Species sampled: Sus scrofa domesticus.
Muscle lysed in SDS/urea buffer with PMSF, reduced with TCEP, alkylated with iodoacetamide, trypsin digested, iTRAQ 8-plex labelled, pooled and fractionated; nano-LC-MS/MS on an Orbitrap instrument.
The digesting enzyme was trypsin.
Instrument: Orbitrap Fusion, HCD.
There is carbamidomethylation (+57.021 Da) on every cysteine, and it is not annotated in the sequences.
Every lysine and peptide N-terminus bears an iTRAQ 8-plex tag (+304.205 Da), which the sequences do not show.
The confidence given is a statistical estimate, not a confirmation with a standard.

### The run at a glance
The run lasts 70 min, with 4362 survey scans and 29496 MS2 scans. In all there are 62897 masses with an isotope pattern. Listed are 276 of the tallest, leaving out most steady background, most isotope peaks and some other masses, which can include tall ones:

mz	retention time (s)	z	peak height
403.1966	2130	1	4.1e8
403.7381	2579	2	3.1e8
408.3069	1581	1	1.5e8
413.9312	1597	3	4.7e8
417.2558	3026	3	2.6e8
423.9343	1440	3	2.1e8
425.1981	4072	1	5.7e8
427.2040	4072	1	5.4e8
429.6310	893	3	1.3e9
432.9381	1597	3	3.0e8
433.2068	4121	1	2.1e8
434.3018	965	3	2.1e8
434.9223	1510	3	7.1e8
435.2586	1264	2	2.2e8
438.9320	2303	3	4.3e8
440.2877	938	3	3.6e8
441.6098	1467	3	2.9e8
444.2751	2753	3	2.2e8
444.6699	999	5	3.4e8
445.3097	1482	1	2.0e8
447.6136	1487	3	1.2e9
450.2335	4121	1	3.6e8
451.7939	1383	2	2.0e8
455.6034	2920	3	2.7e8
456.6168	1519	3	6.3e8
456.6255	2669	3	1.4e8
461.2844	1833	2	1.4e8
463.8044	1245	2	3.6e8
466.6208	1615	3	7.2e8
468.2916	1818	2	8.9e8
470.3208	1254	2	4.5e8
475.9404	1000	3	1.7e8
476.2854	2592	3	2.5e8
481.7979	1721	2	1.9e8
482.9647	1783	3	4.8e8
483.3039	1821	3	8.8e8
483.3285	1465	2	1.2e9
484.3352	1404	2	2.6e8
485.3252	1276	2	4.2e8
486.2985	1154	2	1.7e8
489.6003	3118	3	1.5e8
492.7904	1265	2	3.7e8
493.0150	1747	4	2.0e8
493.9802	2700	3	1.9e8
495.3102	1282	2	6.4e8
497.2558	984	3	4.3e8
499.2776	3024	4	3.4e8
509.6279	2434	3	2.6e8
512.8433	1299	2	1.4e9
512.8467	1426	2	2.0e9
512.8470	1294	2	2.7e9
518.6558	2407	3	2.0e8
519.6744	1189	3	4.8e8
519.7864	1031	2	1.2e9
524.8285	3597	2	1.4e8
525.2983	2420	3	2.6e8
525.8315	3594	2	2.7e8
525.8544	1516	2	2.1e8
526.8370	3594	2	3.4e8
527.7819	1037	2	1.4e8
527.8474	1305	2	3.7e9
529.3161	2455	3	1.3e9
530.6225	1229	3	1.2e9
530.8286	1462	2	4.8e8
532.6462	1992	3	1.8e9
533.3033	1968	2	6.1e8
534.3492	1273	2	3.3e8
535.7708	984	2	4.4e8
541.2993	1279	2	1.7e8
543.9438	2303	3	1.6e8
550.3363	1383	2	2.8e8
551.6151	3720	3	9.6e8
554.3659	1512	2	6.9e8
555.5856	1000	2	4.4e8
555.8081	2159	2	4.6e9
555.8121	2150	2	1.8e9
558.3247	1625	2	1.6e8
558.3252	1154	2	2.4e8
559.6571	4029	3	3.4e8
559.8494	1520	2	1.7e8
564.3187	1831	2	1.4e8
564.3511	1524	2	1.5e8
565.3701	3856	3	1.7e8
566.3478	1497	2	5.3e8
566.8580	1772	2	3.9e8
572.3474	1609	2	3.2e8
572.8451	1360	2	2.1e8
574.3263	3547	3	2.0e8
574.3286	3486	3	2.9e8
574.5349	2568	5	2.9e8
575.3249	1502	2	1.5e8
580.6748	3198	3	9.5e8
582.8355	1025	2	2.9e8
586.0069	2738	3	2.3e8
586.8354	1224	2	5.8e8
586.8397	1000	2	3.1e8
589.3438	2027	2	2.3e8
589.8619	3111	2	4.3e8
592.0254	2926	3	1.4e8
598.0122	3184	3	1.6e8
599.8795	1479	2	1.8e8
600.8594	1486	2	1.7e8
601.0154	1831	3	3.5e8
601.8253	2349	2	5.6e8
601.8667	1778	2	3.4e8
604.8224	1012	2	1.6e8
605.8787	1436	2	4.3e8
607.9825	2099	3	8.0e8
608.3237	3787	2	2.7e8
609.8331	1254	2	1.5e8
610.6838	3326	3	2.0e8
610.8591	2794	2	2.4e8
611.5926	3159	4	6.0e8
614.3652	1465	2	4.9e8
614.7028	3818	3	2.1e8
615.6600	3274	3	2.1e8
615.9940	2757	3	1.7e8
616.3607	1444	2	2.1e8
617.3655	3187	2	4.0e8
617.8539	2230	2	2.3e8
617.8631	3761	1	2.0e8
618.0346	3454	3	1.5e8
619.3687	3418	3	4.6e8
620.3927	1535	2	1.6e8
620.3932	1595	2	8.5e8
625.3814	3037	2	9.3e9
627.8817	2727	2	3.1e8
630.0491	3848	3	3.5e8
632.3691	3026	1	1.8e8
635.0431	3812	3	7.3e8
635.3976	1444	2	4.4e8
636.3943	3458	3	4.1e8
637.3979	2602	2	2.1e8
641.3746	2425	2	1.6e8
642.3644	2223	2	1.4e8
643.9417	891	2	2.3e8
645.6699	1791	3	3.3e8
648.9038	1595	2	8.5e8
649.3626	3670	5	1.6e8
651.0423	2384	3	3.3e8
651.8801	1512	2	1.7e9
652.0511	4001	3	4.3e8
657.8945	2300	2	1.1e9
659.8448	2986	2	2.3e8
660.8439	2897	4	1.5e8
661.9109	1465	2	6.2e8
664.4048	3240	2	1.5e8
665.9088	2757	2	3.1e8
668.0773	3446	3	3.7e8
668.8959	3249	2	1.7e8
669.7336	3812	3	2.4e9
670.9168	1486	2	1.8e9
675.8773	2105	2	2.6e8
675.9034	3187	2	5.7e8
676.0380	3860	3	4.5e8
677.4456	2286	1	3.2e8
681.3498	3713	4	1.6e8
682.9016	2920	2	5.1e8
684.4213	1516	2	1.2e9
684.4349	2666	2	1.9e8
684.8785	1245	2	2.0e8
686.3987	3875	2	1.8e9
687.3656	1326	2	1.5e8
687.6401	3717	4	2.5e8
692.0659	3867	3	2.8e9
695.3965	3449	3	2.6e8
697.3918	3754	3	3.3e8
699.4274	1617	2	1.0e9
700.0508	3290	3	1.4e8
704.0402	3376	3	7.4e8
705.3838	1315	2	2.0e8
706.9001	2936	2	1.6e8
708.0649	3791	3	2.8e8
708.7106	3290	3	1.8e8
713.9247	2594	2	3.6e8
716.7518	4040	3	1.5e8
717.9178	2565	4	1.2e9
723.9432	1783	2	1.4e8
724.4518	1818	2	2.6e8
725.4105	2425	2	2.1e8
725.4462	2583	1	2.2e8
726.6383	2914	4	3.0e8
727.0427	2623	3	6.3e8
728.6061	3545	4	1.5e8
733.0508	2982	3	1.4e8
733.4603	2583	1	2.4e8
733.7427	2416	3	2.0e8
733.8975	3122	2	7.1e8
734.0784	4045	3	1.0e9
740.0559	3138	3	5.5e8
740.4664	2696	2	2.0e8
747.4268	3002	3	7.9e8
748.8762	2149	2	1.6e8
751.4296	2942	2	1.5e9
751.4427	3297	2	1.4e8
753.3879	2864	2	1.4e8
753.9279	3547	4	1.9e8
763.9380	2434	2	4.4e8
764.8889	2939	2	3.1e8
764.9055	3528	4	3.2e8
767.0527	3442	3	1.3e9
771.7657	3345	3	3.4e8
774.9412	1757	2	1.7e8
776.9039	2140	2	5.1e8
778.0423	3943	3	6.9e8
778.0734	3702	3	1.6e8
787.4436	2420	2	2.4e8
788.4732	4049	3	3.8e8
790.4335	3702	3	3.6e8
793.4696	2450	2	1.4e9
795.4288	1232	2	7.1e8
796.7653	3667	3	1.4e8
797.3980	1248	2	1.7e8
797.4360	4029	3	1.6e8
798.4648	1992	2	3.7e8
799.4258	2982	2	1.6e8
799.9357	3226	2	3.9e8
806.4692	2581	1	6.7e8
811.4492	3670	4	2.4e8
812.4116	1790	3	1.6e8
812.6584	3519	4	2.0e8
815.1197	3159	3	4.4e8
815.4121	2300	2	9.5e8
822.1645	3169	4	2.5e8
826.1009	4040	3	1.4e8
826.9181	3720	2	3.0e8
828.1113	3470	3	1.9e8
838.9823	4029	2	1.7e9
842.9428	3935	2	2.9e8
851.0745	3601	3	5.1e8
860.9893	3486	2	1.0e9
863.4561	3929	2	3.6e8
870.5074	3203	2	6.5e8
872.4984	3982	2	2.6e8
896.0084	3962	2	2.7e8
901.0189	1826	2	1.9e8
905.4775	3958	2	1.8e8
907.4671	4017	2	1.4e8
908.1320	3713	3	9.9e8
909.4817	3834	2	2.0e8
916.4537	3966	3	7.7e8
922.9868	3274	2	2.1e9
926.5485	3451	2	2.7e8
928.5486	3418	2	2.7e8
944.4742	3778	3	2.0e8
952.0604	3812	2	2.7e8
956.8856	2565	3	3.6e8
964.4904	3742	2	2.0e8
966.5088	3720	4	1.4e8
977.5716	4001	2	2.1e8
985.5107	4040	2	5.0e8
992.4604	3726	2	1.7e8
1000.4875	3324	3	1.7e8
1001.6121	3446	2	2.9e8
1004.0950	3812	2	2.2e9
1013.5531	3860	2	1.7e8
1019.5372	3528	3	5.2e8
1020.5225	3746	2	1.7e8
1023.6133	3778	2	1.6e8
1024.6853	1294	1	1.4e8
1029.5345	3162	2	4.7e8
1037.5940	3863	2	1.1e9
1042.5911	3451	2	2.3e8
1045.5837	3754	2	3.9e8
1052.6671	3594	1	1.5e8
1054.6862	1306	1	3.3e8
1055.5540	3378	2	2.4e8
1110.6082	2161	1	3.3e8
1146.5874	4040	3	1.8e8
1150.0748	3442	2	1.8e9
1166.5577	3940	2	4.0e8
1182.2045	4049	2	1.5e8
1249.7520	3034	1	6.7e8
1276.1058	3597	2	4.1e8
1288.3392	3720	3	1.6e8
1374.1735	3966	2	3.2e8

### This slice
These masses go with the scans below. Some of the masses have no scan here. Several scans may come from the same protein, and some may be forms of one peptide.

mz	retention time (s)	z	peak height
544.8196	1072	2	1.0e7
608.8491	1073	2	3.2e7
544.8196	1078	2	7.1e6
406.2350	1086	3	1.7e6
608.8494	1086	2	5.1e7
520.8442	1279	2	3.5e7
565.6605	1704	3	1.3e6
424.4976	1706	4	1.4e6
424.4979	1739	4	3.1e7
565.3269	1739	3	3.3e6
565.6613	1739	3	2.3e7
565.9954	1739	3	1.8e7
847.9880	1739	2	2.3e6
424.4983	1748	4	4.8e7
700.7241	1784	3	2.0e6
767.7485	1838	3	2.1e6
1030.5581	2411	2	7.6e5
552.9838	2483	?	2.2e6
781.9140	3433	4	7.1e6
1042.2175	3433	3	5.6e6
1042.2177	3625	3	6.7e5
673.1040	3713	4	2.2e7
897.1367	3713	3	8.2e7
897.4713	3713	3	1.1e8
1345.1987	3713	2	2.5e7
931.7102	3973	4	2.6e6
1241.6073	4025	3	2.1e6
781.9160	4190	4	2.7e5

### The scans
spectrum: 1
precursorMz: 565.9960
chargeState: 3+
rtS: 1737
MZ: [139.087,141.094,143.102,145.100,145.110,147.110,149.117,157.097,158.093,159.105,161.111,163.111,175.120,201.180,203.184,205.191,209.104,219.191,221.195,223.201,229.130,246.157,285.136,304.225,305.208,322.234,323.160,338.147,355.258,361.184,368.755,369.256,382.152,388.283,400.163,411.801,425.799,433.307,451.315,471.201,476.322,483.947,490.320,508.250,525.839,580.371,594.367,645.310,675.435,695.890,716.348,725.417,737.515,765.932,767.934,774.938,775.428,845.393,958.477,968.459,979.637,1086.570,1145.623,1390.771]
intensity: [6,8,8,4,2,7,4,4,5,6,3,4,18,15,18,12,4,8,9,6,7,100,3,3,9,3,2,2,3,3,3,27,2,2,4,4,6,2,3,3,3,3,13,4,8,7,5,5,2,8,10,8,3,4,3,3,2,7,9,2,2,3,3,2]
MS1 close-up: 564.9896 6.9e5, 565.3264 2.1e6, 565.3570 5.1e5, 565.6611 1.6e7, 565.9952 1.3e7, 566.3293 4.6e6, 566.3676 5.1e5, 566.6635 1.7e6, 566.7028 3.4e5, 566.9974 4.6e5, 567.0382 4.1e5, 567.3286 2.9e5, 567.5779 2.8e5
Peak labels:
* 158.093 = y1-NH3+
* 175.120 = y1+
* 209.104 = internal AH
* 229.130 = y2-NH3+
* 246.157 = y2+
* 285.136 = internal HF
* 323.160 = y5++
* 338.147 = internal EAH
* 361.184 = y3+
* 369.256 = b1++
* 400.163 = internal HFD
* 425.799 = b2++
* 471.201 = internal AHFD
* 490.320 = b3++
* 508.250 = y4+
* 525.839 = b4++
* 594.367 = b5++
* 645.310 = y5+
* 716.348 = y6+
* 725.417 = b7++
* 737.515 = b1+
* 845.393 = y7+
* 958.477 = y8+
* 979.637 = b3+
Peptide: KIEAHFDAR selected as M+1, 0.99

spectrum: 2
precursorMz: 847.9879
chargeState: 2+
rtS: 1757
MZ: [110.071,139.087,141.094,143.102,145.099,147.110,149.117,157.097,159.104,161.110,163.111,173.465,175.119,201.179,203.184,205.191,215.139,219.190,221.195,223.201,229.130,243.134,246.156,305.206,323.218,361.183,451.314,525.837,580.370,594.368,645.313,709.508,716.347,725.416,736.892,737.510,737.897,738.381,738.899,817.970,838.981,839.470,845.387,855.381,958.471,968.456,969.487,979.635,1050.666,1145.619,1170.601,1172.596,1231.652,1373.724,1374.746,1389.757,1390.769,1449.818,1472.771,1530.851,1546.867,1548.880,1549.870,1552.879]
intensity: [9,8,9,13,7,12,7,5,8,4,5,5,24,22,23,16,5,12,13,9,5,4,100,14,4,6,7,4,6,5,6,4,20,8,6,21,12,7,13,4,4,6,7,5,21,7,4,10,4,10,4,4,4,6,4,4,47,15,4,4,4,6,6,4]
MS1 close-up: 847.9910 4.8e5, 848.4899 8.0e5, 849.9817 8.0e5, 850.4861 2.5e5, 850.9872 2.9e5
Peak labels:
* 110.071 = imm. H
* 175.119 = y1+
* 215.139 = internal IE-CO
* 229.130 = y2-NH3+
* 243.134 = internal IE
* 246.156 = y2+
* 361.183 = y3+
* 525.837 = b4++
* 594.368 = b5++
* 645.313 = y5+
* 709.508 = a1+
* 716.347 = y6+
* 725.416 = b7++
* 737.510 = b1+
* 838.981 = precursor-H2O++
* 839.470 = precursor-NH3++
* 845.387 = y7+
* 958.471 = y8+
* 979.635 = b3+
* 1050.666 = b4+
* 1449.818 = b7+
Peptide: KIEAHFDAR, 0.99

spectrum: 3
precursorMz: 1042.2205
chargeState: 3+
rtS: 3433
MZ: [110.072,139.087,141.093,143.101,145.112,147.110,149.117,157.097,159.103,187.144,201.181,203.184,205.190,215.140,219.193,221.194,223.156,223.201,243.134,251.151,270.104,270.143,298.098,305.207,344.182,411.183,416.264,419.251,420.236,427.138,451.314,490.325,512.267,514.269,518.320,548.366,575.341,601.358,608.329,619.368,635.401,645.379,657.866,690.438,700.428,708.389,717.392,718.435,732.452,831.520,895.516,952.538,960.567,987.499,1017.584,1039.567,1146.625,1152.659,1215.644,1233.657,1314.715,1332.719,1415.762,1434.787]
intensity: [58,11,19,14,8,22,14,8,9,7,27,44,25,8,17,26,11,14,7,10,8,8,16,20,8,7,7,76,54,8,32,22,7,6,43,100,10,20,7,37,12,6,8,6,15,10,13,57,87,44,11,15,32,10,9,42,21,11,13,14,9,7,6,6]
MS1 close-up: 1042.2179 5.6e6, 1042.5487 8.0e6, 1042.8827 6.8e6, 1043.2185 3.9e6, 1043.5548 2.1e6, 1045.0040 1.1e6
Peak labels:
* 110.072 = imm. H
* 187.144 = internal TL-CO
* 215.140 = internal TL
* 223.156 = internal HI-CO
* 243.134 = internal IE
* 251.151 = internal HI
* 344.182 = internal TLE
* 419.251 = b1+
* 427.138 = internal ECH
* 451.314 = y1+
* 490.325 = a2+
* 518.320 = b2+
* 548.366 = y2+
* 601.358 = b3-H2O+
* 619.368 = b3+
* 635.401 = y3+
* 690.438 = a4+
* 700.428 = b4-H2O+
* 718.435 = b4+
* 732.452 = y4+
* 831.520 = b5+
* 895.516 = y5+
* 952.538 = y6+
* 960.567 = b6+
* 1017.584 = b7+
* 1039.567 = y7+
* 1146.625 = b8+
* 1152.659 = y8+
* 1215.644 = b9-H2O+
* 1233.657 = b9+
* 1314.715 = b10-H2O+
* 1332.719 = b10+
* 1415.762 = b11-H2O+
Peptide: NVTVIEGESVTLECHISGYPSPK, 0.99

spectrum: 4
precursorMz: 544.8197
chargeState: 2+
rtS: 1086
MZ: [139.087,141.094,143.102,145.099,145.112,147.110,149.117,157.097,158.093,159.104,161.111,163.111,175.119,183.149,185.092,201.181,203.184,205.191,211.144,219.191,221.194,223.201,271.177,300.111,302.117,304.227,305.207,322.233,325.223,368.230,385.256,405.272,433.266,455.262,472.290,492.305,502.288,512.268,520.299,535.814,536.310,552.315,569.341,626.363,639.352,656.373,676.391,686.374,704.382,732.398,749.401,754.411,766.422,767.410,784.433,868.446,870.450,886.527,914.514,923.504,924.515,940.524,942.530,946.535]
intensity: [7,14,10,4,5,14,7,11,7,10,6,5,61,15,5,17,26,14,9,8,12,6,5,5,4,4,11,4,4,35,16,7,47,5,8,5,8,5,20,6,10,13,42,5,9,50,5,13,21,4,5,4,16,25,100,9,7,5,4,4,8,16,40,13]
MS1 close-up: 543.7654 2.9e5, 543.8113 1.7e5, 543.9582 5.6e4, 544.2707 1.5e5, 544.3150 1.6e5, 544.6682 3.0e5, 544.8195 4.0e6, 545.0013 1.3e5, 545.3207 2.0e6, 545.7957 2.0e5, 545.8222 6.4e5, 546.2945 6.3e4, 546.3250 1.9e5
Peak labels:
* 157.097 = internal SP-CO
* 158.093 = y1-NH3+
* 175.119 = y1+
* 183.149 = internal PI-CO
* 185.092 = internal SP
* 211.144 = internal PI
* 271.177 = y2-NH3+
* 368.230 = y3-NH3+
* 385.256 = y3+
* 405.272 = a1+
* 433.266 = b1+
* 455.262 = y4-NH3+
* 472.290 = y4+
* 492.305 = a2+
* 502.288 = b2-H2O+
* 520.299 = b2+
* 535.814 = precursor-H2O++
* 536.310 = precursor-NH3++
* 552.315 = y5-NH3+
* 569.341 = y5+
* 639.352 = y6-NH3+
* 656.373 = y6+
* 676.391 = a4+
* 686.374 = b4-H2O+
* 704.382 = b4+
* 886.527 = a6+
* 914.514 = b6+
Peptide: QSPSPIR, 0.95

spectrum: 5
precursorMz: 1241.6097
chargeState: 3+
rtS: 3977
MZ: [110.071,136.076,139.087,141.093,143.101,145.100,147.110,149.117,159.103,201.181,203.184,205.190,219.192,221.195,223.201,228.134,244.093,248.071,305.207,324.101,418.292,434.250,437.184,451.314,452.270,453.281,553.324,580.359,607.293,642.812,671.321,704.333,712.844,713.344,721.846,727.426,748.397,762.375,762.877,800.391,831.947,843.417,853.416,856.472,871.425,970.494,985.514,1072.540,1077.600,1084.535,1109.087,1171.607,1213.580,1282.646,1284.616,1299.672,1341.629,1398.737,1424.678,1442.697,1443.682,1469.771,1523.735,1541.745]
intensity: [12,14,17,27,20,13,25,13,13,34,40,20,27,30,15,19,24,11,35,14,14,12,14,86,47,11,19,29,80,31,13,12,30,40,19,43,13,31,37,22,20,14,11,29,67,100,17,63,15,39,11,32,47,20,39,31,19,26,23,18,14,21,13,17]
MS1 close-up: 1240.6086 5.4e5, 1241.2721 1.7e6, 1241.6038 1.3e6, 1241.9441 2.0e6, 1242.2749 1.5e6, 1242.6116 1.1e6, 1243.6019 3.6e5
Peak labels:
* 136.076 = imm. Y
* 228.134 = internal VQ
* 244.093 = internal NE
* 248.071 = internal CS
* 324.101 = internal CY
* 437.184 = internal CYL
* 451.314 = y1+
* 553.324 = b2+
* 580.359 = y2+
* 727.426 = y3+
* 800.391 = b4+
* 853.416 = b5-H2O+
* 856.472 = y4+
* 871.425 = b5+
* 970.494 = b6+
* 985.514 = y5+
* 1072.540 = y6+
* 1084.535 = b7+
* 1171.607 = y7+
* 1213.580 = b8+
* 1282.646 = y8-NH3+
* 1284.616 = b9+
* 1299.672 = y8+
* 1341.629 = b10+
* 1398.737 = y9+
* 1424.678 = b11-H2O+
* 1442.697 = b11+
* 1469.771 = y10+
* 1523.735 = b12-H2O+
* 1541.745 = b12+
Peptide: FTCSAVNEAGTVSTSCYLAVQVSEEFEK selected as M+1, 0.99

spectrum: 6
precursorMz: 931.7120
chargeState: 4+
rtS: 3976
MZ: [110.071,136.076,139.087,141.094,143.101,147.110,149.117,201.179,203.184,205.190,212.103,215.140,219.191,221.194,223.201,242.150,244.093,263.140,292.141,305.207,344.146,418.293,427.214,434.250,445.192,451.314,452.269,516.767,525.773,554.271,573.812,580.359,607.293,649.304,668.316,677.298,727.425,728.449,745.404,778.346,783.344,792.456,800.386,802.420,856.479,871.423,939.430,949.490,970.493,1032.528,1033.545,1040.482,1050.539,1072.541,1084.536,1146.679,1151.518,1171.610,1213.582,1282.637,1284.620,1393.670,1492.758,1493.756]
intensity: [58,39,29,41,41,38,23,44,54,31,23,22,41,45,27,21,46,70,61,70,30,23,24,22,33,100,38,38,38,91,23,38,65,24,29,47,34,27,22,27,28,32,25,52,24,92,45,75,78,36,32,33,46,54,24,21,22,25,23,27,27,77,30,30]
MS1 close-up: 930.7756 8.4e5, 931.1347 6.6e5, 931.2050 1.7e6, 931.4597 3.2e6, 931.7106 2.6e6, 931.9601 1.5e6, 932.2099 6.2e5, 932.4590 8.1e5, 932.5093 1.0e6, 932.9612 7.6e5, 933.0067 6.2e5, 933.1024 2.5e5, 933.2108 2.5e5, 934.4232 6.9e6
Peak labels:
* 136.076 = imm. Y
* 445.192 = internal VSEE
* 451.314 = y1+
* 580.359 = y2+
* 727.425 = y3+
* 800.386 = b4+
* 871.423 = b5+
* 970.493 = b6+
* 1072.541 = y6+
* 1084.536 = b7+
* 1171.610 = y7+
* 1213.582 = b8+
* 1282.637 = y8-NH3+
* 1284.620 = b9+
Peptide: FTCSAVNEAGTVSTSCYLAVQVSEEFEK selected as M+2, 0.90

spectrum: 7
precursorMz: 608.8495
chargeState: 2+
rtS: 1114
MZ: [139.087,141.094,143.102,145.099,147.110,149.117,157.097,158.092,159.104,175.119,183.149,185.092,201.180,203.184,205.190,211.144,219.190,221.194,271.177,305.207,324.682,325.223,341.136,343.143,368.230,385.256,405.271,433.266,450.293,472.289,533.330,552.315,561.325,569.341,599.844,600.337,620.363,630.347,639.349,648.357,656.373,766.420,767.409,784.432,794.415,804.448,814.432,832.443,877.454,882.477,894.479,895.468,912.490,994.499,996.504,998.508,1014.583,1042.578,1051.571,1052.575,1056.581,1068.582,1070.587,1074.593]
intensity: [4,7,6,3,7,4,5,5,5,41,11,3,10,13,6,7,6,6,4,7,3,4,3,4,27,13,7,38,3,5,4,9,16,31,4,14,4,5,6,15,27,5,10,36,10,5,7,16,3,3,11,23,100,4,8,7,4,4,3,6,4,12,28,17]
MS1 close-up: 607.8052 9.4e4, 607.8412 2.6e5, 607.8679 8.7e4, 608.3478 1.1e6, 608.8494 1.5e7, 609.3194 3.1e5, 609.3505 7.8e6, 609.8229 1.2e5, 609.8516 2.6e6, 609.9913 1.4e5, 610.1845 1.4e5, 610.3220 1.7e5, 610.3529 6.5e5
Compared with scan 4, this peptide measures about 128.06 Da heavier. Shared peaks include that scan's b1+, y1+, y3+, y4+, y5+ and y6+. Moved by the same mass: that scan's b2+ to 648.357 (b3+ here), b4+ to 832.443 (b5+ here), b6+ to 1042.578 (b7+ here).
Peak labels:
* 157.097 = internal SP-CO
* 158.092 = y1-NH3+
* 175.119 = y1+
* 183.149 = internal PI-CO
* 185.092 = internal SP
* 211.144 = internal PI
* 271.177 = y2-NH3+
* 368.230 = y3-NH3+
* 385.256 = y3+
* 433.266 = b1+
* 472.289 = y4+
* 533.330 = a2+
* 552.315 = y5-NH3+
* 561.325 = b2+
* 569.341 = y5+
* 599.844 = precursor-H2O++
* 600.337 = precursor-NH3++
* 620.363 = a3+
* 630.347 = b3-H2O+
* 639.349 = y6-NH3+
* 648.357 = b3+
* 656.373 = y6+
* 766.420 = y7-H2O+
* 767.409 = y7-NH3+
* 784.432 = y7+
* 804.448 = a5+
* 814.432 = b5-H2O+
* 832.443 = b5+
* 1014.583 = a7+
* 1042.578 = b7+
Peptide: QQSPSPIR, 0.99

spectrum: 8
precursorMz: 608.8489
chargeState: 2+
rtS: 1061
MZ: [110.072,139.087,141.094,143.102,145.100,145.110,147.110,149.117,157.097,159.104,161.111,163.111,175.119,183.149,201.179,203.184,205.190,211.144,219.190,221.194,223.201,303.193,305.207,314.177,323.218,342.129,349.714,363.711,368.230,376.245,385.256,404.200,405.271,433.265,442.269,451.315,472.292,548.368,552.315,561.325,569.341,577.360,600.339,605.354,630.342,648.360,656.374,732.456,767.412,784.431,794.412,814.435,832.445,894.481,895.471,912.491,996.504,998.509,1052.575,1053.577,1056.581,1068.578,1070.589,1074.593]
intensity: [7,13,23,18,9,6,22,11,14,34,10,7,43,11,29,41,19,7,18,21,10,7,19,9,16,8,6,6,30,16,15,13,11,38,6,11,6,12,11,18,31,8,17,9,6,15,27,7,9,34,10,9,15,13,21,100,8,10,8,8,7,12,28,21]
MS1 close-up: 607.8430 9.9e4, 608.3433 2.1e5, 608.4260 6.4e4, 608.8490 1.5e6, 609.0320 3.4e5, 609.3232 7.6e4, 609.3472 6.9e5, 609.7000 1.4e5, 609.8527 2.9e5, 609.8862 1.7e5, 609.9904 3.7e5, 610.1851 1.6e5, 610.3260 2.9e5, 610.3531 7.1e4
The same precursor as scan 7. The peaks in common include scan 7's b3+, b5+, y1+, y3+, y4+, y5+, y6+ and y7+.
Peak labels:
* 175.119 = y1+
* 183.149 = internal PI-CO
* 211.144 = internal PI
* 368.230 = y3-NH3+
* 385.256 = y3+
* 405.271 = a1+
* 433.265 = b1+
* 472.292 = y4+
* 552.315 = y5-NH3+
* 561.325 = b2+
* 569.341 = y5+
* 600.339 = precursor-NH3++
* 630.342 = b3-H2O+
* 648.360 = b3+
* 656.374 = y6+
* 767.412 = y7-NH3+
* 784.431 = y7+
* 814.435 = b5-H2O+
* 832.445 = b5+
Peptide: QQSPSPIR, 0.99

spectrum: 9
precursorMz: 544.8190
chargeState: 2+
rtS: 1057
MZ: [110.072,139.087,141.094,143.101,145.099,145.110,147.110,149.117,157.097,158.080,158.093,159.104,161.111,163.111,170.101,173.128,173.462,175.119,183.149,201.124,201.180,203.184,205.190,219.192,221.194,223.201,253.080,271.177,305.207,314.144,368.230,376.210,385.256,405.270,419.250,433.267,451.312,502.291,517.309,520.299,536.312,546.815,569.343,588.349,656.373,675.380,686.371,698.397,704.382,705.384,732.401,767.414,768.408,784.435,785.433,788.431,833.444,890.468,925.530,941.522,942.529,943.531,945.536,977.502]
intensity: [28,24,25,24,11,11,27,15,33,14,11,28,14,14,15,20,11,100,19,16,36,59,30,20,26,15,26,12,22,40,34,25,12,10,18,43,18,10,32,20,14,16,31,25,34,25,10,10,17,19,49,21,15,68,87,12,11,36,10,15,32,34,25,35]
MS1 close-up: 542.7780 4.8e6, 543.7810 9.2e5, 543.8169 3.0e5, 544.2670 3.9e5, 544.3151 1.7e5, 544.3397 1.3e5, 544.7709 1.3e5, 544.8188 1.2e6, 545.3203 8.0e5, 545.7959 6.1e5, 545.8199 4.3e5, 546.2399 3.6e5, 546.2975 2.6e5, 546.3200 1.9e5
The same precursor as scan 4 and at about the same time. Recurring here: that scan's b1+, b2+, b4+, y1+, y3+, y5+ and y6+.
Peak labels:
* 158.093 = y1-NH3+
* 175.119 = y1+
* 271.177 = y2-NH3+
* 368.230 = y3-NH3+
* 385.256 = y3+
* 405.270 = a1+
* 433.267 = b1+
* 502.291 = b2-H2O+
* 520.299 = b2+
* 536.312 = precursor-NH3++
* 569.343 = y5+
* 656.373 = y6+
* 686.371 = b4-H2O+
* 704.382 = b4+
Peptide: QSPSPIR, 0.80; or anything else, 0.20

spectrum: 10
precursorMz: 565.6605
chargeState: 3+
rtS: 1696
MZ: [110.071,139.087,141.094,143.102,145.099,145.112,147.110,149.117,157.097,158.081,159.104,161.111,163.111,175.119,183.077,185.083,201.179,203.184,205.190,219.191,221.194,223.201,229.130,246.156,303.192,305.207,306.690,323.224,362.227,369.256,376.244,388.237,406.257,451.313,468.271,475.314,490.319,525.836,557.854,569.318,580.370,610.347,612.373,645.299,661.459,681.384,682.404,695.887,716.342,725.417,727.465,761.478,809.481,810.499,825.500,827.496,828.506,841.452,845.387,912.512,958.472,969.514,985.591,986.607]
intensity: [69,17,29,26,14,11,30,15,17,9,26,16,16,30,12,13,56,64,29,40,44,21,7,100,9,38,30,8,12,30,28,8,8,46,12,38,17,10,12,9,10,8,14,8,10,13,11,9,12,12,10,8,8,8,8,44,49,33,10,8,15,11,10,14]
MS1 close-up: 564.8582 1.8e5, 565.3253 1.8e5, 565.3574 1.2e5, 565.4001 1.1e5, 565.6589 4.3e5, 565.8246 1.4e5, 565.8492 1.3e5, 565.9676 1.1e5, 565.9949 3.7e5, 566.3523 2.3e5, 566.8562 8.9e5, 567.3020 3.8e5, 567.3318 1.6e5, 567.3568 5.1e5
The same neutral mass as scan 2, in a different charge state. Recurring here: that scan's b4++, b7++, y1+, y2+, y5+, y6+, y7+ and y8+.
Peak labels:
* 110.071 = imm. H
* 175.119 = y1+
* 229.130 = y2-NH3+
* 246.156 = y2+
* 369.256 = b1++
* 490.319 = b3++
* 525.836 = b4++
* 645.299 = y5+
* 716.342 = y6+
* 725.417 = b7++
* 845.387 = y7+
* 958.472 = y8+
Peptide: KIEAHFDAR, 0.99

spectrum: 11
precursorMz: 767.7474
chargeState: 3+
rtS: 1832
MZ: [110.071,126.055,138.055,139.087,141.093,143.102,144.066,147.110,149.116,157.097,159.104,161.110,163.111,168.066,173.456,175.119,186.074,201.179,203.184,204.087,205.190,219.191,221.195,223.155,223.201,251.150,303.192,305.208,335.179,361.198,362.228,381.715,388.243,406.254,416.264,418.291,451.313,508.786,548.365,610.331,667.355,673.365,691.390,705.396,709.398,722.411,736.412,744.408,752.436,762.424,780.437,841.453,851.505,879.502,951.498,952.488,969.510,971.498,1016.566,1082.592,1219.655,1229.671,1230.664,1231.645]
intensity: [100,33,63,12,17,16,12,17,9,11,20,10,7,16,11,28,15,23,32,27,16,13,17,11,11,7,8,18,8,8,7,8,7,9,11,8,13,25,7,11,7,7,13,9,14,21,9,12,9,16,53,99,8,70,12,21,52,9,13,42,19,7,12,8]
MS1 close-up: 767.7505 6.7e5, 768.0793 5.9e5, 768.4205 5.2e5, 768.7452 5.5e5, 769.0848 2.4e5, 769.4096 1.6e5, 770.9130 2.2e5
Peak labels: none
Peptide: no confident match

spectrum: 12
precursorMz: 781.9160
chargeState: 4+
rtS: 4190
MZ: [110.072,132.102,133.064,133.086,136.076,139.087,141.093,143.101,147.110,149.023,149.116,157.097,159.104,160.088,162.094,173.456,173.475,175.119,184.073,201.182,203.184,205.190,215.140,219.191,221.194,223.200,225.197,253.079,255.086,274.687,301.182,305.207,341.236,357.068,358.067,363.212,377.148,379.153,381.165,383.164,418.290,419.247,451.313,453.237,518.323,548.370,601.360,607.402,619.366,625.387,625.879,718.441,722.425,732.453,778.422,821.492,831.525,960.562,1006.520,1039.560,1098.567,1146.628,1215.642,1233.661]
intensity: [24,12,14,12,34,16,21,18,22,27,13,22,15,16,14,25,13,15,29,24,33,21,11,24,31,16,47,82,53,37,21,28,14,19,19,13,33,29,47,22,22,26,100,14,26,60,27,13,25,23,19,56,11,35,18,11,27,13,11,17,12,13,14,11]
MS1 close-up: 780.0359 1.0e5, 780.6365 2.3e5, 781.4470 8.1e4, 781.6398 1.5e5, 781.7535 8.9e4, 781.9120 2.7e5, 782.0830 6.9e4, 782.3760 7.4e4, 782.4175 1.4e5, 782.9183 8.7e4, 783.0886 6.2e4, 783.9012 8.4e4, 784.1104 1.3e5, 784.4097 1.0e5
The same neutral mass as scan 3, at another charge, but 13 min later. Shared peaks include scan 3's b5+, b6+, b8+, b9+, y1+, y2+, y4+ and y7+.
Peak labels:
* 110.072 = imm. H
* 136.076 = imm. Y
* 274.687 = y2++
* 419.247 = b1+
* 451.313 = y1+
* 518.323 = b2+
* 548.370 = y2+
* 601.360 = b3-H2O+
* 619.366 = b3+
* 718.441 = b4+
* 732.453 = y4+
* 831.525 = b5+
* 960.562 = b6+
* 1039.560 = y7+
* 1146.628 = b8+
* 1215.642 = b9-H2O+
* 1233.661 = b9+
Peptide: NVTVIEGESVTLECHISGYPSPK, 0.99

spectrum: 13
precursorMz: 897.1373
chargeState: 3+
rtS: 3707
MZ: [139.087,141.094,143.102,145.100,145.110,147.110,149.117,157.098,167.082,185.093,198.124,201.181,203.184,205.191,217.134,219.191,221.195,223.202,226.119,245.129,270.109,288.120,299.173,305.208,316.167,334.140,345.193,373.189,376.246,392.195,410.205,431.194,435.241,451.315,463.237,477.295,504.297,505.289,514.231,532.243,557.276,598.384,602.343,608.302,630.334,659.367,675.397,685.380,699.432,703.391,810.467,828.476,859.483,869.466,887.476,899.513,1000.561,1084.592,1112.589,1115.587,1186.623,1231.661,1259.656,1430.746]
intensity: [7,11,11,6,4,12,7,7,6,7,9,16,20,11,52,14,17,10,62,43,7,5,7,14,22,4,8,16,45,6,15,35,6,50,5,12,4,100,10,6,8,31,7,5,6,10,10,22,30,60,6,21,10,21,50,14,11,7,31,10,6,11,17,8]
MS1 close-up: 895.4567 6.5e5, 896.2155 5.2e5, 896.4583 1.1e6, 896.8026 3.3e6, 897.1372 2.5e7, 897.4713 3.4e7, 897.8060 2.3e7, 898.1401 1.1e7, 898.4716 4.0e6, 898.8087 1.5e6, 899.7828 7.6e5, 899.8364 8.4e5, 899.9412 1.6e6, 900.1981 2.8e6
Peak labels:
* 157.098 = internal PS-CO
* 167.082 = internal PS-H2O
* 185.093 = internal PS
* 198.124 = internal PQ-CO
* 217.134 = internal FP-CO
* 226.119 = internal PQ
* 245.129 = internal FP
* 270.109 = internal ADT-H2O
* 288.120 = internal ADT
* 316.167 = internal PFA
* 334.140 = internal FAD
* 373.189 = internal PQF
* 376.246 = b1+
* 392.195 = internal FPF
* 410.205 = internal PSPQ
* 431.194 = internal PFAD
* 451.315 = y1+
* 477.295 = a2+
* 505.289 = b2+
* 532.243 = internal PFADT
* 598.384 = y2+
* 602.343 = b3+
* 608.302 = internal PTPSPQ
* 675.397 = a4+
* 685.380 = b4-H2O+
* 699.432 = y3+
* 703.391 = b4+
* 810.467 = y4-H2O+
* 828.476 = y4+
* 859.483 = a6+
* 869.466 = b6-H2O+
* 887.476 = b6+
* 899.513 = y5+
* 1000.561 = y6+
* 1084.592 = a8+
* 1112.589 = b8+
* 1115.587 = y7+
* 1186.623 = y8+
* 1231.661 = a9+
* 1259.656 = b9+
* 1430.746 = y10+
Peptide: AEPTPSPQFPFADTAETFK, 0.99

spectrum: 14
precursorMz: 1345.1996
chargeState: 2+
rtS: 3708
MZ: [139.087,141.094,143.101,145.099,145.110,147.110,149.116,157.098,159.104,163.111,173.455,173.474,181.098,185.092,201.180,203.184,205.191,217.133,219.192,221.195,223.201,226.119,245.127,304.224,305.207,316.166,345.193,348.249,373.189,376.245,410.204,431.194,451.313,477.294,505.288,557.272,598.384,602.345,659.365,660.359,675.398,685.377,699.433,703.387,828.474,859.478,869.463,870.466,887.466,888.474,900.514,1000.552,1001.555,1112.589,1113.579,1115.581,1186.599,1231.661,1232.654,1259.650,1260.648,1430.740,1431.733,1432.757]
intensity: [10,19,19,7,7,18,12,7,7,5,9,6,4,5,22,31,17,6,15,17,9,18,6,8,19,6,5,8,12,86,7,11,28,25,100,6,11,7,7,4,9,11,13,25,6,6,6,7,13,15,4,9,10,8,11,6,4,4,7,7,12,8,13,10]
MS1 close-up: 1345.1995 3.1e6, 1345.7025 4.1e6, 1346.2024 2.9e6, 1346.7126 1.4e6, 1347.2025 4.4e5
The same neutral mass as scan 13, in a different charge state and at about the same time. Shared peaks include scan 13's y1+, y2+, y3+, y4+, y6+, y7+, y8+ and y10+.
Peak labels:
* 157.098 = internal PS-CO
* 185.092 = internal PS
* 217.133 = internal FP-CO
* 226.119 = internal PQ
* 245.127 = internal FP
* 316.166 = internal PFA
* 348.249 = a1+
* 376.245 = b1+
* 410.204 = internal PSPQ
* 451.313 = y1+
* 477.294 = a2+
* 505.288 = b2+
* 557.272 = internal PSPQF
* 598.384 = y2+
* 602.345 = b3+
* 675.398 = a4+
* 685.377 = b4-H2O+
* 699.433 = y3+
* 703.387 = b4+
* 828.474 = y4+
* 859.478 = a6+
* 869.463 = b6-H2O+
* 887.466 = b6+
* 1000.552 = y6+
* 1001.555 = y6+ 13C
* 1112.589 = b8+
* 1115.581 = y7+
* 1186.599 = y8+
* 1231.661 = a9+
* 1259.650 = b9+
* 1430.740 = y10+
* 1431.733 = y10+ 13C
Peptide: AEPTPSPQFPFADTAETFK, 0.99

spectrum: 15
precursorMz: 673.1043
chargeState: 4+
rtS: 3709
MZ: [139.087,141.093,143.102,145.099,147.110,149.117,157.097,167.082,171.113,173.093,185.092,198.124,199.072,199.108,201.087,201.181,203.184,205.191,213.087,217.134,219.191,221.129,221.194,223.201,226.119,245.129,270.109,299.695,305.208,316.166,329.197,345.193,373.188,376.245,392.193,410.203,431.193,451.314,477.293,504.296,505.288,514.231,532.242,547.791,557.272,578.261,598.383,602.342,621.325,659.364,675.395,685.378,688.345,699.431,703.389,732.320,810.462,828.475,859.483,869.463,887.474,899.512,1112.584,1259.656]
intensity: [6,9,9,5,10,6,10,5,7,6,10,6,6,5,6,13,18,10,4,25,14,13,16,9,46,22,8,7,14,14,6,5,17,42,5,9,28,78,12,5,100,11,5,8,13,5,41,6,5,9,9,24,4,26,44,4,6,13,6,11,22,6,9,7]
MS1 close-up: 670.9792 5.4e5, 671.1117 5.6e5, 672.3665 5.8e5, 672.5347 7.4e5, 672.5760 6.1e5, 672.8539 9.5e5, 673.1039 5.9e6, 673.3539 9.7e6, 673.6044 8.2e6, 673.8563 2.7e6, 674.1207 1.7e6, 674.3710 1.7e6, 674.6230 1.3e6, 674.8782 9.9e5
Same neutral mass as scan 13, in a different charge state and at about the same time. Shared peaks include scan 13's b6+, b8+, b9+, y1+, y2+, y3+, y4+ and y5+.
Peak labels:
* 157.097 = internal PS-CO
* 167.082 = internal PS-H2O
* 171.113 = internal PT-CO
* 173.093 = internal TA
* 185.092 = internal PS
* 198.124 = internal PQ-CO
* 199.108 = internal PT
* 201.087 = internal AE
* 217.134 = internal FP-CO
* 226.119 = internal PQ
* 245.129 = internal FP
* 299.695 = y2++
* 316.166 = internal PFA
* 373.188 = internal PQF
* 376.245 = b1+
* 392.193 = internal FPF
* 410.203 = internal PSPQ
* 431.193 = internal PFAD
* 451.314 = y1+
* 477.293 = a2+
* 505.288 = b2+
* 557.272 = internal PSPQF
* 598.383 = y2+
* 602.342 = b3+
* 675.395 = a4+
* 685.378 = b4-H2O+
* 688.345 = internal PQFPFA
* 699.431 = y3+
* 703.389 = b4+
* 810.462 = y4-H2O+
* 828.475 = y4+
* 859.483 = a6+
* 869.463 = b6-H2O+
* 887.474 = b6+
* 899.512 = y5+
* 1112.584 = b8+
* 1259.656 = b9+
Peptide: AEPTPSPQFPFADTAETFK, 0.99

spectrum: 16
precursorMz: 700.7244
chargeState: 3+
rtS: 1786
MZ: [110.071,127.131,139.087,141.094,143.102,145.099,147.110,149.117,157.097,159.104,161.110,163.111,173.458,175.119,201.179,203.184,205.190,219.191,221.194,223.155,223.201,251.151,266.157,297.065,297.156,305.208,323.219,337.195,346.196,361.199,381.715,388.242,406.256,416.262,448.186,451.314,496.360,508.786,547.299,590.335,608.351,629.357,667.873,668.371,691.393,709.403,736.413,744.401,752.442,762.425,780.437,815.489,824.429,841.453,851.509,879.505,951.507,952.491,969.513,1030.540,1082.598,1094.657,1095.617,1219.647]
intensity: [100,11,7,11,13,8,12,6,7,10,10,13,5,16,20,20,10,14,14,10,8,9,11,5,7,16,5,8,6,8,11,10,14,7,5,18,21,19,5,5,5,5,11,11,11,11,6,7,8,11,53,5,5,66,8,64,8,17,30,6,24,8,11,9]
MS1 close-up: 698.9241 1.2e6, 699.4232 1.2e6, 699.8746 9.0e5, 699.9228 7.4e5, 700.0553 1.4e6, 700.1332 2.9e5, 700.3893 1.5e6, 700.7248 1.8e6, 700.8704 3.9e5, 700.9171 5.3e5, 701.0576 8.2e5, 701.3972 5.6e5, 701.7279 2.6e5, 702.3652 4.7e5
Peak labels:
* 110.071 = imm. H
* 175.119 = y1+
* 223.155 = internal HI-CO
* 251.151 = internal HI
* 297.156 = internal QPA
* 406.256 = b1+
* 416.262 = y3+
* 508.786 = b7++
* 590.335 = b3-H2O+
* 608.351 = b3+
* 629.357 = b9++
* 691.393 = b4-H2O+
* 709.403 = b4+
* 744.401 = y6+
* 752.442 = a5+
* 762.425 = b5-H2O+
* 780.437 = b5+
* 824.429 = y7-NH3+
* 841.453 = y7+
* 851.509 = a6+
* 879.505 = b6+
* 951.507 = y8-H2O+
* 952.491 = y8-NH3+
* 969.513 = y8+
* 1082.598 = y9+
* 1219.647 = y10+
Peptide: TTTTAVHIQPAQEQIR selected as M+2, 0.99

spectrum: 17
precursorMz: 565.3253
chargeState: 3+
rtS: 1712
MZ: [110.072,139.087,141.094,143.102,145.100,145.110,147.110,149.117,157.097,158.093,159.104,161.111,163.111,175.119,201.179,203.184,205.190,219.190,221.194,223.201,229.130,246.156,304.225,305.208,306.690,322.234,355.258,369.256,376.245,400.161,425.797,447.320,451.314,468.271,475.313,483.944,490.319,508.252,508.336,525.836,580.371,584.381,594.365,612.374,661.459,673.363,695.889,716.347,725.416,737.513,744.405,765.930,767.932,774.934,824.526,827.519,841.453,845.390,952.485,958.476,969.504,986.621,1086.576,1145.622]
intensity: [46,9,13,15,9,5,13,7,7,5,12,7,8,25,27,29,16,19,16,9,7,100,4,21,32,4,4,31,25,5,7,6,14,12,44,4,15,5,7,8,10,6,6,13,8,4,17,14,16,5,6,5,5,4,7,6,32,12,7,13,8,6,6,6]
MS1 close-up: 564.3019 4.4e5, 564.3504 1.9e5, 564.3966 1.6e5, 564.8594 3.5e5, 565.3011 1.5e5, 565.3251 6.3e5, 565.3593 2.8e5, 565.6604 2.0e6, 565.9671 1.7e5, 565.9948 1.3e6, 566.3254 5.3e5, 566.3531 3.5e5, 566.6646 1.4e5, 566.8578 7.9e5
Peak labels:
* 110.072 = imm. H
* 158.093 = y1-NH3+
* 175.119 = y1+
* 306.690 = b3++
* 376.245 = b1+
* 447.320 = a2+
* 475.313 = b2+
* 584.381 = a3+
* 594.365 = b3-H2O+
* 612.374 = b3+
* 673.363 = y5+
* 744.405 = y6+
* 841.453 = y7+
* 952.485 = y8-NH3+
* 969.504 = y8+
Peptide: AVHIQPAQEQIR, 0.99

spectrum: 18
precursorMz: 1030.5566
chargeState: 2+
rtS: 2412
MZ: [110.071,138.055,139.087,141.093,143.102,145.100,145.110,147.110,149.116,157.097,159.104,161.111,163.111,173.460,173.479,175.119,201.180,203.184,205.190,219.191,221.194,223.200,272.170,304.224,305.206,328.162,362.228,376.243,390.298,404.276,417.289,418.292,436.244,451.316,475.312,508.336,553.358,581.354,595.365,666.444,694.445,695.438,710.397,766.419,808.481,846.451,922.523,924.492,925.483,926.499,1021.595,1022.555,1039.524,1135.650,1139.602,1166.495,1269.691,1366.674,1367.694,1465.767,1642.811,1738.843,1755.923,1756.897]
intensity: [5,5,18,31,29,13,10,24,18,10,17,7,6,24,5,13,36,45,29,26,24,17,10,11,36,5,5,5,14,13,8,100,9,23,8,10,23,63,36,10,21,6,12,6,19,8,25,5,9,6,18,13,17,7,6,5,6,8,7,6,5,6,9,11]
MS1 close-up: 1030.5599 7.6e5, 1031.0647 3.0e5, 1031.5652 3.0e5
Peak labels:
* 328.162 = internal NNV
* 390.298 = a1+
* 418.292 = b1+
* 451.316 = y1+
* 508.336 = y2+
* 553.358 = a2+
* 581.354 = b2+
* 595.365 = y3+
* 666.444 = a3+
* 694.445 = b3+
* 710.397 = y4+
* 808.481 = b4+
* 922.523 = b5+
* 925.483 = y6+
* 1021.595 = b6+
* 1039.524 = y7+
* 1135.650 = b7+
* 1366.674 = y10+
* 1465.767 = b10+
* 1642.811 = y12+
Peptide: LYINNVNSQDSGK, 0.99

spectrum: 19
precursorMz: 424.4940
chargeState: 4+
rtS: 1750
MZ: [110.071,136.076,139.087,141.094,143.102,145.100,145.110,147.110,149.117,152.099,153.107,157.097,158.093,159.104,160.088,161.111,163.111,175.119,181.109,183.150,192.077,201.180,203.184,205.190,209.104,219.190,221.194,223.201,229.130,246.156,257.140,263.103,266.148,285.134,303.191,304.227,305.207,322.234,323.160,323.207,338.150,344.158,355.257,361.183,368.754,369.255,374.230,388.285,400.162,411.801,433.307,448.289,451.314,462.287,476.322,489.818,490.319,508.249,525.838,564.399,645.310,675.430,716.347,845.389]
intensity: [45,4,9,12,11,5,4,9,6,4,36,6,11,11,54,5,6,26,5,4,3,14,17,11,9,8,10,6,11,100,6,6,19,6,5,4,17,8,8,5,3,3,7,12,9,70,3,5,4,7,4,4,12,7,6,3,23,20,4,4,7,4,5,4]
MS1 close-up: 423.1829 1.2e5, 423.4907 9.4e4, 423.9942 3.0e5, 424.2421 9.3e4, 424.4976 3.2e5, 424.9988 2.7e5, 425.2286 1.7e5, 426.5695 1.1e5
The same neutral mass as scan 10, in a different charge state. Shared peaks include scan 10's b1++, b3++, b4++, y1+, y2+, y5+, y6+ and y7+.
Peak labels:
* 110.071 = imm. H
* 158.093 = y1-NH3+
* 175.119 = y1+
* 181.109 = internal AH-CO
* 209.104 = internal AH
* 229.130 = y2-NH3+
* 246.156 = y2+
* 257.140 = internal HF-CO
* 263.103 = internal FD
* 285.134 = internal HF
* 323.160 = y5++
* 344.158 = y3-NH3+
* 361.183 = y3+
* 369.255 = b1++
* 400.162 = internal HFD
* 490.319 = b3++
* 508.249 = y4+
* 525.838 = b4++
* 645.310 = y5+
* 716.347 = y6+
* 845.389 = y7+
Peptide: KIEAHFDAR, 0.90

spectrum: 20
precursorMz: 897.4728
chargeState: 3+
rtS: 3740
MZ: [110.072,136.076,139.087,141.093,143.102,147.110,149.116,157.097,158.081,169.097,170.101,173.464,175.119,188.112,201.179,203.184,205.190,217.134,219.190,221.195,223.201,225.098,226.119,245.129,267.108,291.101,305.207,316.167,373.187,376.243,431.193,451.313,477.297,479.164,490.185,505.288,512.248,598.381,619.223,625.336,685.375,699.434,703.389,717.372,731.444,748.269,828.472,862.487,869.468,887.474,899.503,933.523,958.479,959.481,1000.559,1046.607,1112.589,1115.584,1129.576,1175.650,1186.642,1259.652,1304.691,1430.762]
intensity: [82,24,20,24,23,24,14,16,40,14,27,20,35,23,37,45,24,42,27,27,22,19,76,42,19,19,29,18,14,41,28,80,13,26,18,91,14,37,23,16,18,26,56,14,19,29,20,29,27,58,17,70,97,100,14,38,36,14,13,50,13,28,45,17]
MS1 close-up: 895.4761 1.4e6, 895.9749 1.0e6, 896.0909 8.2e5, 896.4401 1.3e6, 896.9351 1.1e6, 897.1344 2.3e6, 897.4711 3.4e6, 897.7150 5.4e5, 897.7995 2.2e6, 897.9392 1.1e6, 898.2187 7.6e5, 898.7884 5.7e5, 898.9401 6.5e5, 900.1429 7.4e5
Peak labels:
* 316.167 = internal PFA
* 373.187 = internal PQF
* 376.243 = b1+
* 431.193 = internal PFAD
* 451.313 = y1+
* 477.297 = a2+
* 505.288 = b2+
* 598.381 = y2+
* 685.375 = b4-H2O+
* 699.434 = y3+
* 703.389 = b4+
* 828.472 = y4+
* 869.468 = b6-H2O+
* 887.474 = b6+
* 899.503 = y5+
* 1000.559 = y6+
* 1112.589 = b8+
* 1115.584 = y7+
* 1186.642 = y8+
* 1259.652 = b9+
* 1430.762 = y10+
Peptide: AEPTPSPQFPFADTAETFK selected as M+1, 0.99

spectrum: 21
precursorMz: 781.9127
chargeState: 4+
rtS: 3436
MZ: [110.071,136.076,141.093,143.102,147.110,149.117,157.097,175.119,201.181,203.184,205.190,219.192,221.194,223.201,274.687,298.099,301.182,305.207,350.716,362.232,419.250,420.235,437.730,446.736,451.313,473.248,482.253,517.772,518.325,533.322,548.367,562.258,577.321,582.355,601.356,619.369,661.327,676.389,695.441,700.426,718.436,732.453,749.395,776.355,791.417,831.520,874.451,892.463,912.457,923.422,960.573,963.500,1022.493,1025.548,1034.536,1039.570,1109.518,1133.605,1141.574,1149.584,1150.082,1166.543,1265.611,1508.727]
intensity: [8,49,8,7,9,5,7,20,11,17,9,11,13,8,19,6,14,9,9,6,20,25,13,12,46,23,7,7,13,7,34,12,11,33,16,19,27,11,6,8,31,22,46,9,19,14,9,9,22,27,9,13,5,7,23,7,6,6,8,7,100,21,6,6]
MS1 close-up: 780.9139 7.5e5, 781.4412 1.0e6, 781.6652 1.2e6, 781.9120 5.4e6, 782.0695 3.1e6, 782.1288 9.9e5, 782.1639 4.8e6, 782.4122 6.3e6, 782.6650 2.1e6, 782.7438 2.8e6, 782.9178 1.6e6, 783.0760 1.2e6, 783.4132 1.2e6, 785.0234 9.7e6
The same precursor as scan 12, but 13 min earlier. The peaks in common include that scan's b4+, b5+, b6+, y1+, y2+, y2++, y4+ and y7+.
Peak labels:
* 110.071 = imm. H
* 136.076 = imm. Y
* 274.687 = y2++
* 419.250 = b1+
* 451.313 = y1+
* 518.325 = b2+
* 548.367 = y2+
* 601.356 = b3-H2O+
* 619.369 = b3+
* 700.426 = b4-H2O+
* 718.436 = b4+
* 732.453 = y4+
* 831.520 = b5+
* 960.573 = b6+
* 1034.536 = b16-H2O++
* 1039.570 = y7+
Peptide: NVTVIEGESVTLECHISGYPSPK, 0.90

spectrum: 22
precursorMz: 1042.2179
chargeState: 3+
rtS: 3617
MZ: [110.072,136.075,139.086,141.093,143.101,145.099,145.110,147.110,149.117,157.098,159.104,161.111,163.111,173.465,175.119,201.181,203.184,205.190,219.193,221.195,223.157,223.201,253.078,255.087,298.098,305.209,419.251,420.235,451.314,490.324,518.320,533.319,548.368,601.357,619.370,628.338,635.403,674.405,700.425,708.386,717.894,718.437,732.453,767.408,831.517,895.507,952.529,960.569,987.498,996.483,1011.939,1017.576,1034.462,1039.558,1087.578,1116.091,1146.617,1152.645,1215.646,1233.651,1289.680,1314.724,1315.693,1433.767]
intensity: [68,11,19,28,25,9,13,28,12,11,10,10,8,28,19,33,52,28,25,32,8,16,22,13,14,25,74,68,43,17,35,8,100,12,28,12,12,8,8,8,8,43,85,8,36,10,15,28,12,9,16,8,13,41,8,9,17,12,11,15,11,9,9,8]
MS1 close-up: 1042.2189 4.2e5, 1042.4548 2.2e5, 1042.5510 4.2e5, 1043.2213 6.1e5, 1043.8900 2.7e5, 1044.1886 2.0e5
The same neutral mass as scan 12, at another charge, but 10 min earlier. Shared peaks include that scan's b5+, b6+, b8+, b9+, y1+, y2+, y4+ and y7+.
Peak labels:
* 110.072 = imm. H
* 136.075 = imm. Y
* 305.209 = cleaved tag
* 419.251 = b1+
* 451.314 = y1+
* 490.324 = a2+
* 518.320 = b2+
* 548.368 = y2+
* 601.357 = b3-H2O+
* 619.370 = b3+
* 635.403 = y3+
* 700.425 = b4-H2O+
* 718.437 = b4+
* 732.453 = y4+
* 831.517 = b5+
* 895.507 = y5+
* 952.529 = y6+
* 960.569 = b6+
* 1017.576 = b7+
* 1039.558 = y7+
* 1146.617 = b8+
* 1152.645 = y8+
* 1215.646 = b9-H2O+
* 1233.651 = b9+
* 1289.680 = y9+
* 1314.724 = b10-H2O+
* 1315.693 = b10-NH3+
* 1433.767 = b11+
Peptide: NVTVIEGESVTLECHISGYPSPK, 0.99

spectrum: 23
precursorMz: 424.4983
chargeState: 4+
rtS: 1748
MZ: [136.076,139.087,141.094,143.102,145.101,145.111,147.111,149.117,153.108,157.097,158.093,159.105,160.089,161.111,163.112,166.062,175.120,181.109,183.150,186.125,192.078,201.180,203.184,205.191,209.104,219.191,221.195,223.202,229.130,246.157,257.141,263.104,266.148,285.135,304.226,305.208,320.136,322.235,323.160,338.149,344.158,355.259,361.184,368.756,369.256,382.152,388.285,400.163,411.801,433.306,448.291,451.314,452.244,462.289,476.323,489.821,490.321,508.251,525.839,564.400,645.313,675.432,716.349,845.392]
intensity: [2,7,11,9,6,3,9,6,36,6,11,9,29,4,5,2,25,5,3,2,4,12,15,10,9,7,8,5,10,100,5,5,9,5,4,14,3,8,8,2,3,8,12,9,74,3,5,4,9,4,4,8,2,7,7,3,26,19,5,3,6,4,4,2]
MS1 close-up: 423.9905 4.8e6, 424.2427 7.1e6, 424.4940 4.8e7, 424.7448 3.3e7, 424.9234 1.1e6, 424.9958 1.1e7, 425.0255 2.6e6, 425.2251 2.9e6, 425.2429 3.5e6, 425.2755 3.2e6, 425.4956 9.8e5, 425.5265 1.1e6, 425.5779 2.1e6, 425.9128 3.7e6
Same neutral mass as scan 2, at another charge and at about the same time. Shared peaks include scan 2's b4++, y1+, y2+, y3+, y5+, y6+ and y7+.
Peak labels:
* 158.093 = y1-NH3+
* 175.120 = y1+
* 181.109 = internal AH-CO
* 209.104 = internal AH
* 229.130 = y2-NH3+
* 246.157 = y2+
* 257.141 = internal HF-CO
* 263.104 = internal FD
* 285.135 = internal HF
* 320.136 = internal EAH-H2O
* 323.160 = y5++
* 338.149 = internal EAH
* 344.158 = y3-NH3+
* 361.184 = y3+
* 369.256 = b1++
* 400.163 = internal HFD
* 490.321 = b3++
* 508.251 = y4+
* 525.839 = b4++
* 645.313 = y5+
* 716.349 = y6+
* 845.392 = y7+
Peptide: KIEAHFDAR, 0.99

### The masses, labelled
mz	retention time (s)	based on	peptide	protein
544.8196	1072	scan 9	QSPSPIR (uncertain)	Titin (A0A8D0VAN1), if the peptide is right
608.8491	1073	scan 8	QQSPSPIR	Titin (A0A8D0VAN1)
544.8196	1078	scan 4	QSPSPIR	Titin (A0A8D0VAN1)
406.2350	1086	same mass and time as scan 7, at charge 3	QQSPSPIR	Titin (A0A8D0VAN1)
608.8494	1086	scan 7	QQSPSPIR	Titin (A0A8D0VAN1)
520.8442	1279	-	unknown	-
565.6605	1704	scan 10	KIEAHFDAR	Titin (A0A8D0VAN1)
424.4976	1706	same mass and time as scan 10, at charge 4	KIEAHFDAR	Titin (A0A8D0VAN1)
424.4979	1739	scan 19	KIEAHFDAR	Titin (A0A8D0VAN1)
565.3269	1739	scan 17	AVHIQPAQEQIR	Titin (A0A8D0VAN1)
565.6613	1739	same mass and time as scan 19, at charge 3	KIEAHFDAR	Titin (A0A8D0VAN1)
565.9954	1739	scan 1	KIEAHFDAR selected as M+1	Titin (A0A8D0VAN1)
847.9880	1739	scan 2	KIEAHFDAR	Titin (A0A8D0VAN1)
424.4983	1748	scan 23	KIEAHFDAR	Titin (A0A8D0VAN1)
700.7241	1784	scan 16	TTTTAVHIQPAQEQIR selected as M+2	Titin (A0A8D0VAN1)
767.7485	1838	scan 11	unknown	-
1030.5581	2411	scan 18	LYINNVNSQDSGK	a variant or close relative of Titin (A0A8D0VAN1)
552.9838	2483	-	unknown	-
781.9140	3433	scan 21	NVTVIEGESVTLECHISGYPSPK	Titin (A0A8D0VAN1)
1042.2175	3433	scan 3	NVTVIEGESVTLECHISGYPSPK	Titin (A0A8D0VAN1)
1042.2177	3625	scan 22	NVTVIEGESVTLECHISGYPSPK	Titin (A0A8D0VAN1)
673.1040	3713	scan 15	AEPTPSPQFPFADTAETFK	Titin (A0A8D0VAN1)
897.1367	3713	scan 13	AEPTPSPQFPFADTAETFK	Titin (A0A8D0VAN1)
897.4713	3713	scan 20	AEPTPSPQFPFADTAETFK selected as M+1	Titin (A0A8D0VAN1)
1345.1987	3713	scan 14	AEPTPSPQFPFADTAETFK	Titin (A0A8D0VAN1)
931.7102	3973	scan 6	FTCSAVNEAGTVSTSCYLAVQVSEEFEK selected as M+2	Titin (A0A8D0VAN1)
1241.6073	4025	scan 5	FTCSAVNEAGTVSTSCYLAVQVSEEFEK selected as M+1	Titin (A0A8D0VAN1)
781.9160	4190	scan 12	NVTVIEGESVTLECHISGYPSPK	Titin (A0A8D0VAN1)

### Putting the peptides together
- Scans 1, 2, 3, 4, 5, 6, 7, 8, 10, 12, 13, 14, 15, 16, 17, 18, 19, 20, 21, 22 and 23: 9 peptides of Titin (A0A8D0VAN1) or of its close relatives. Scan 9 may belong here too.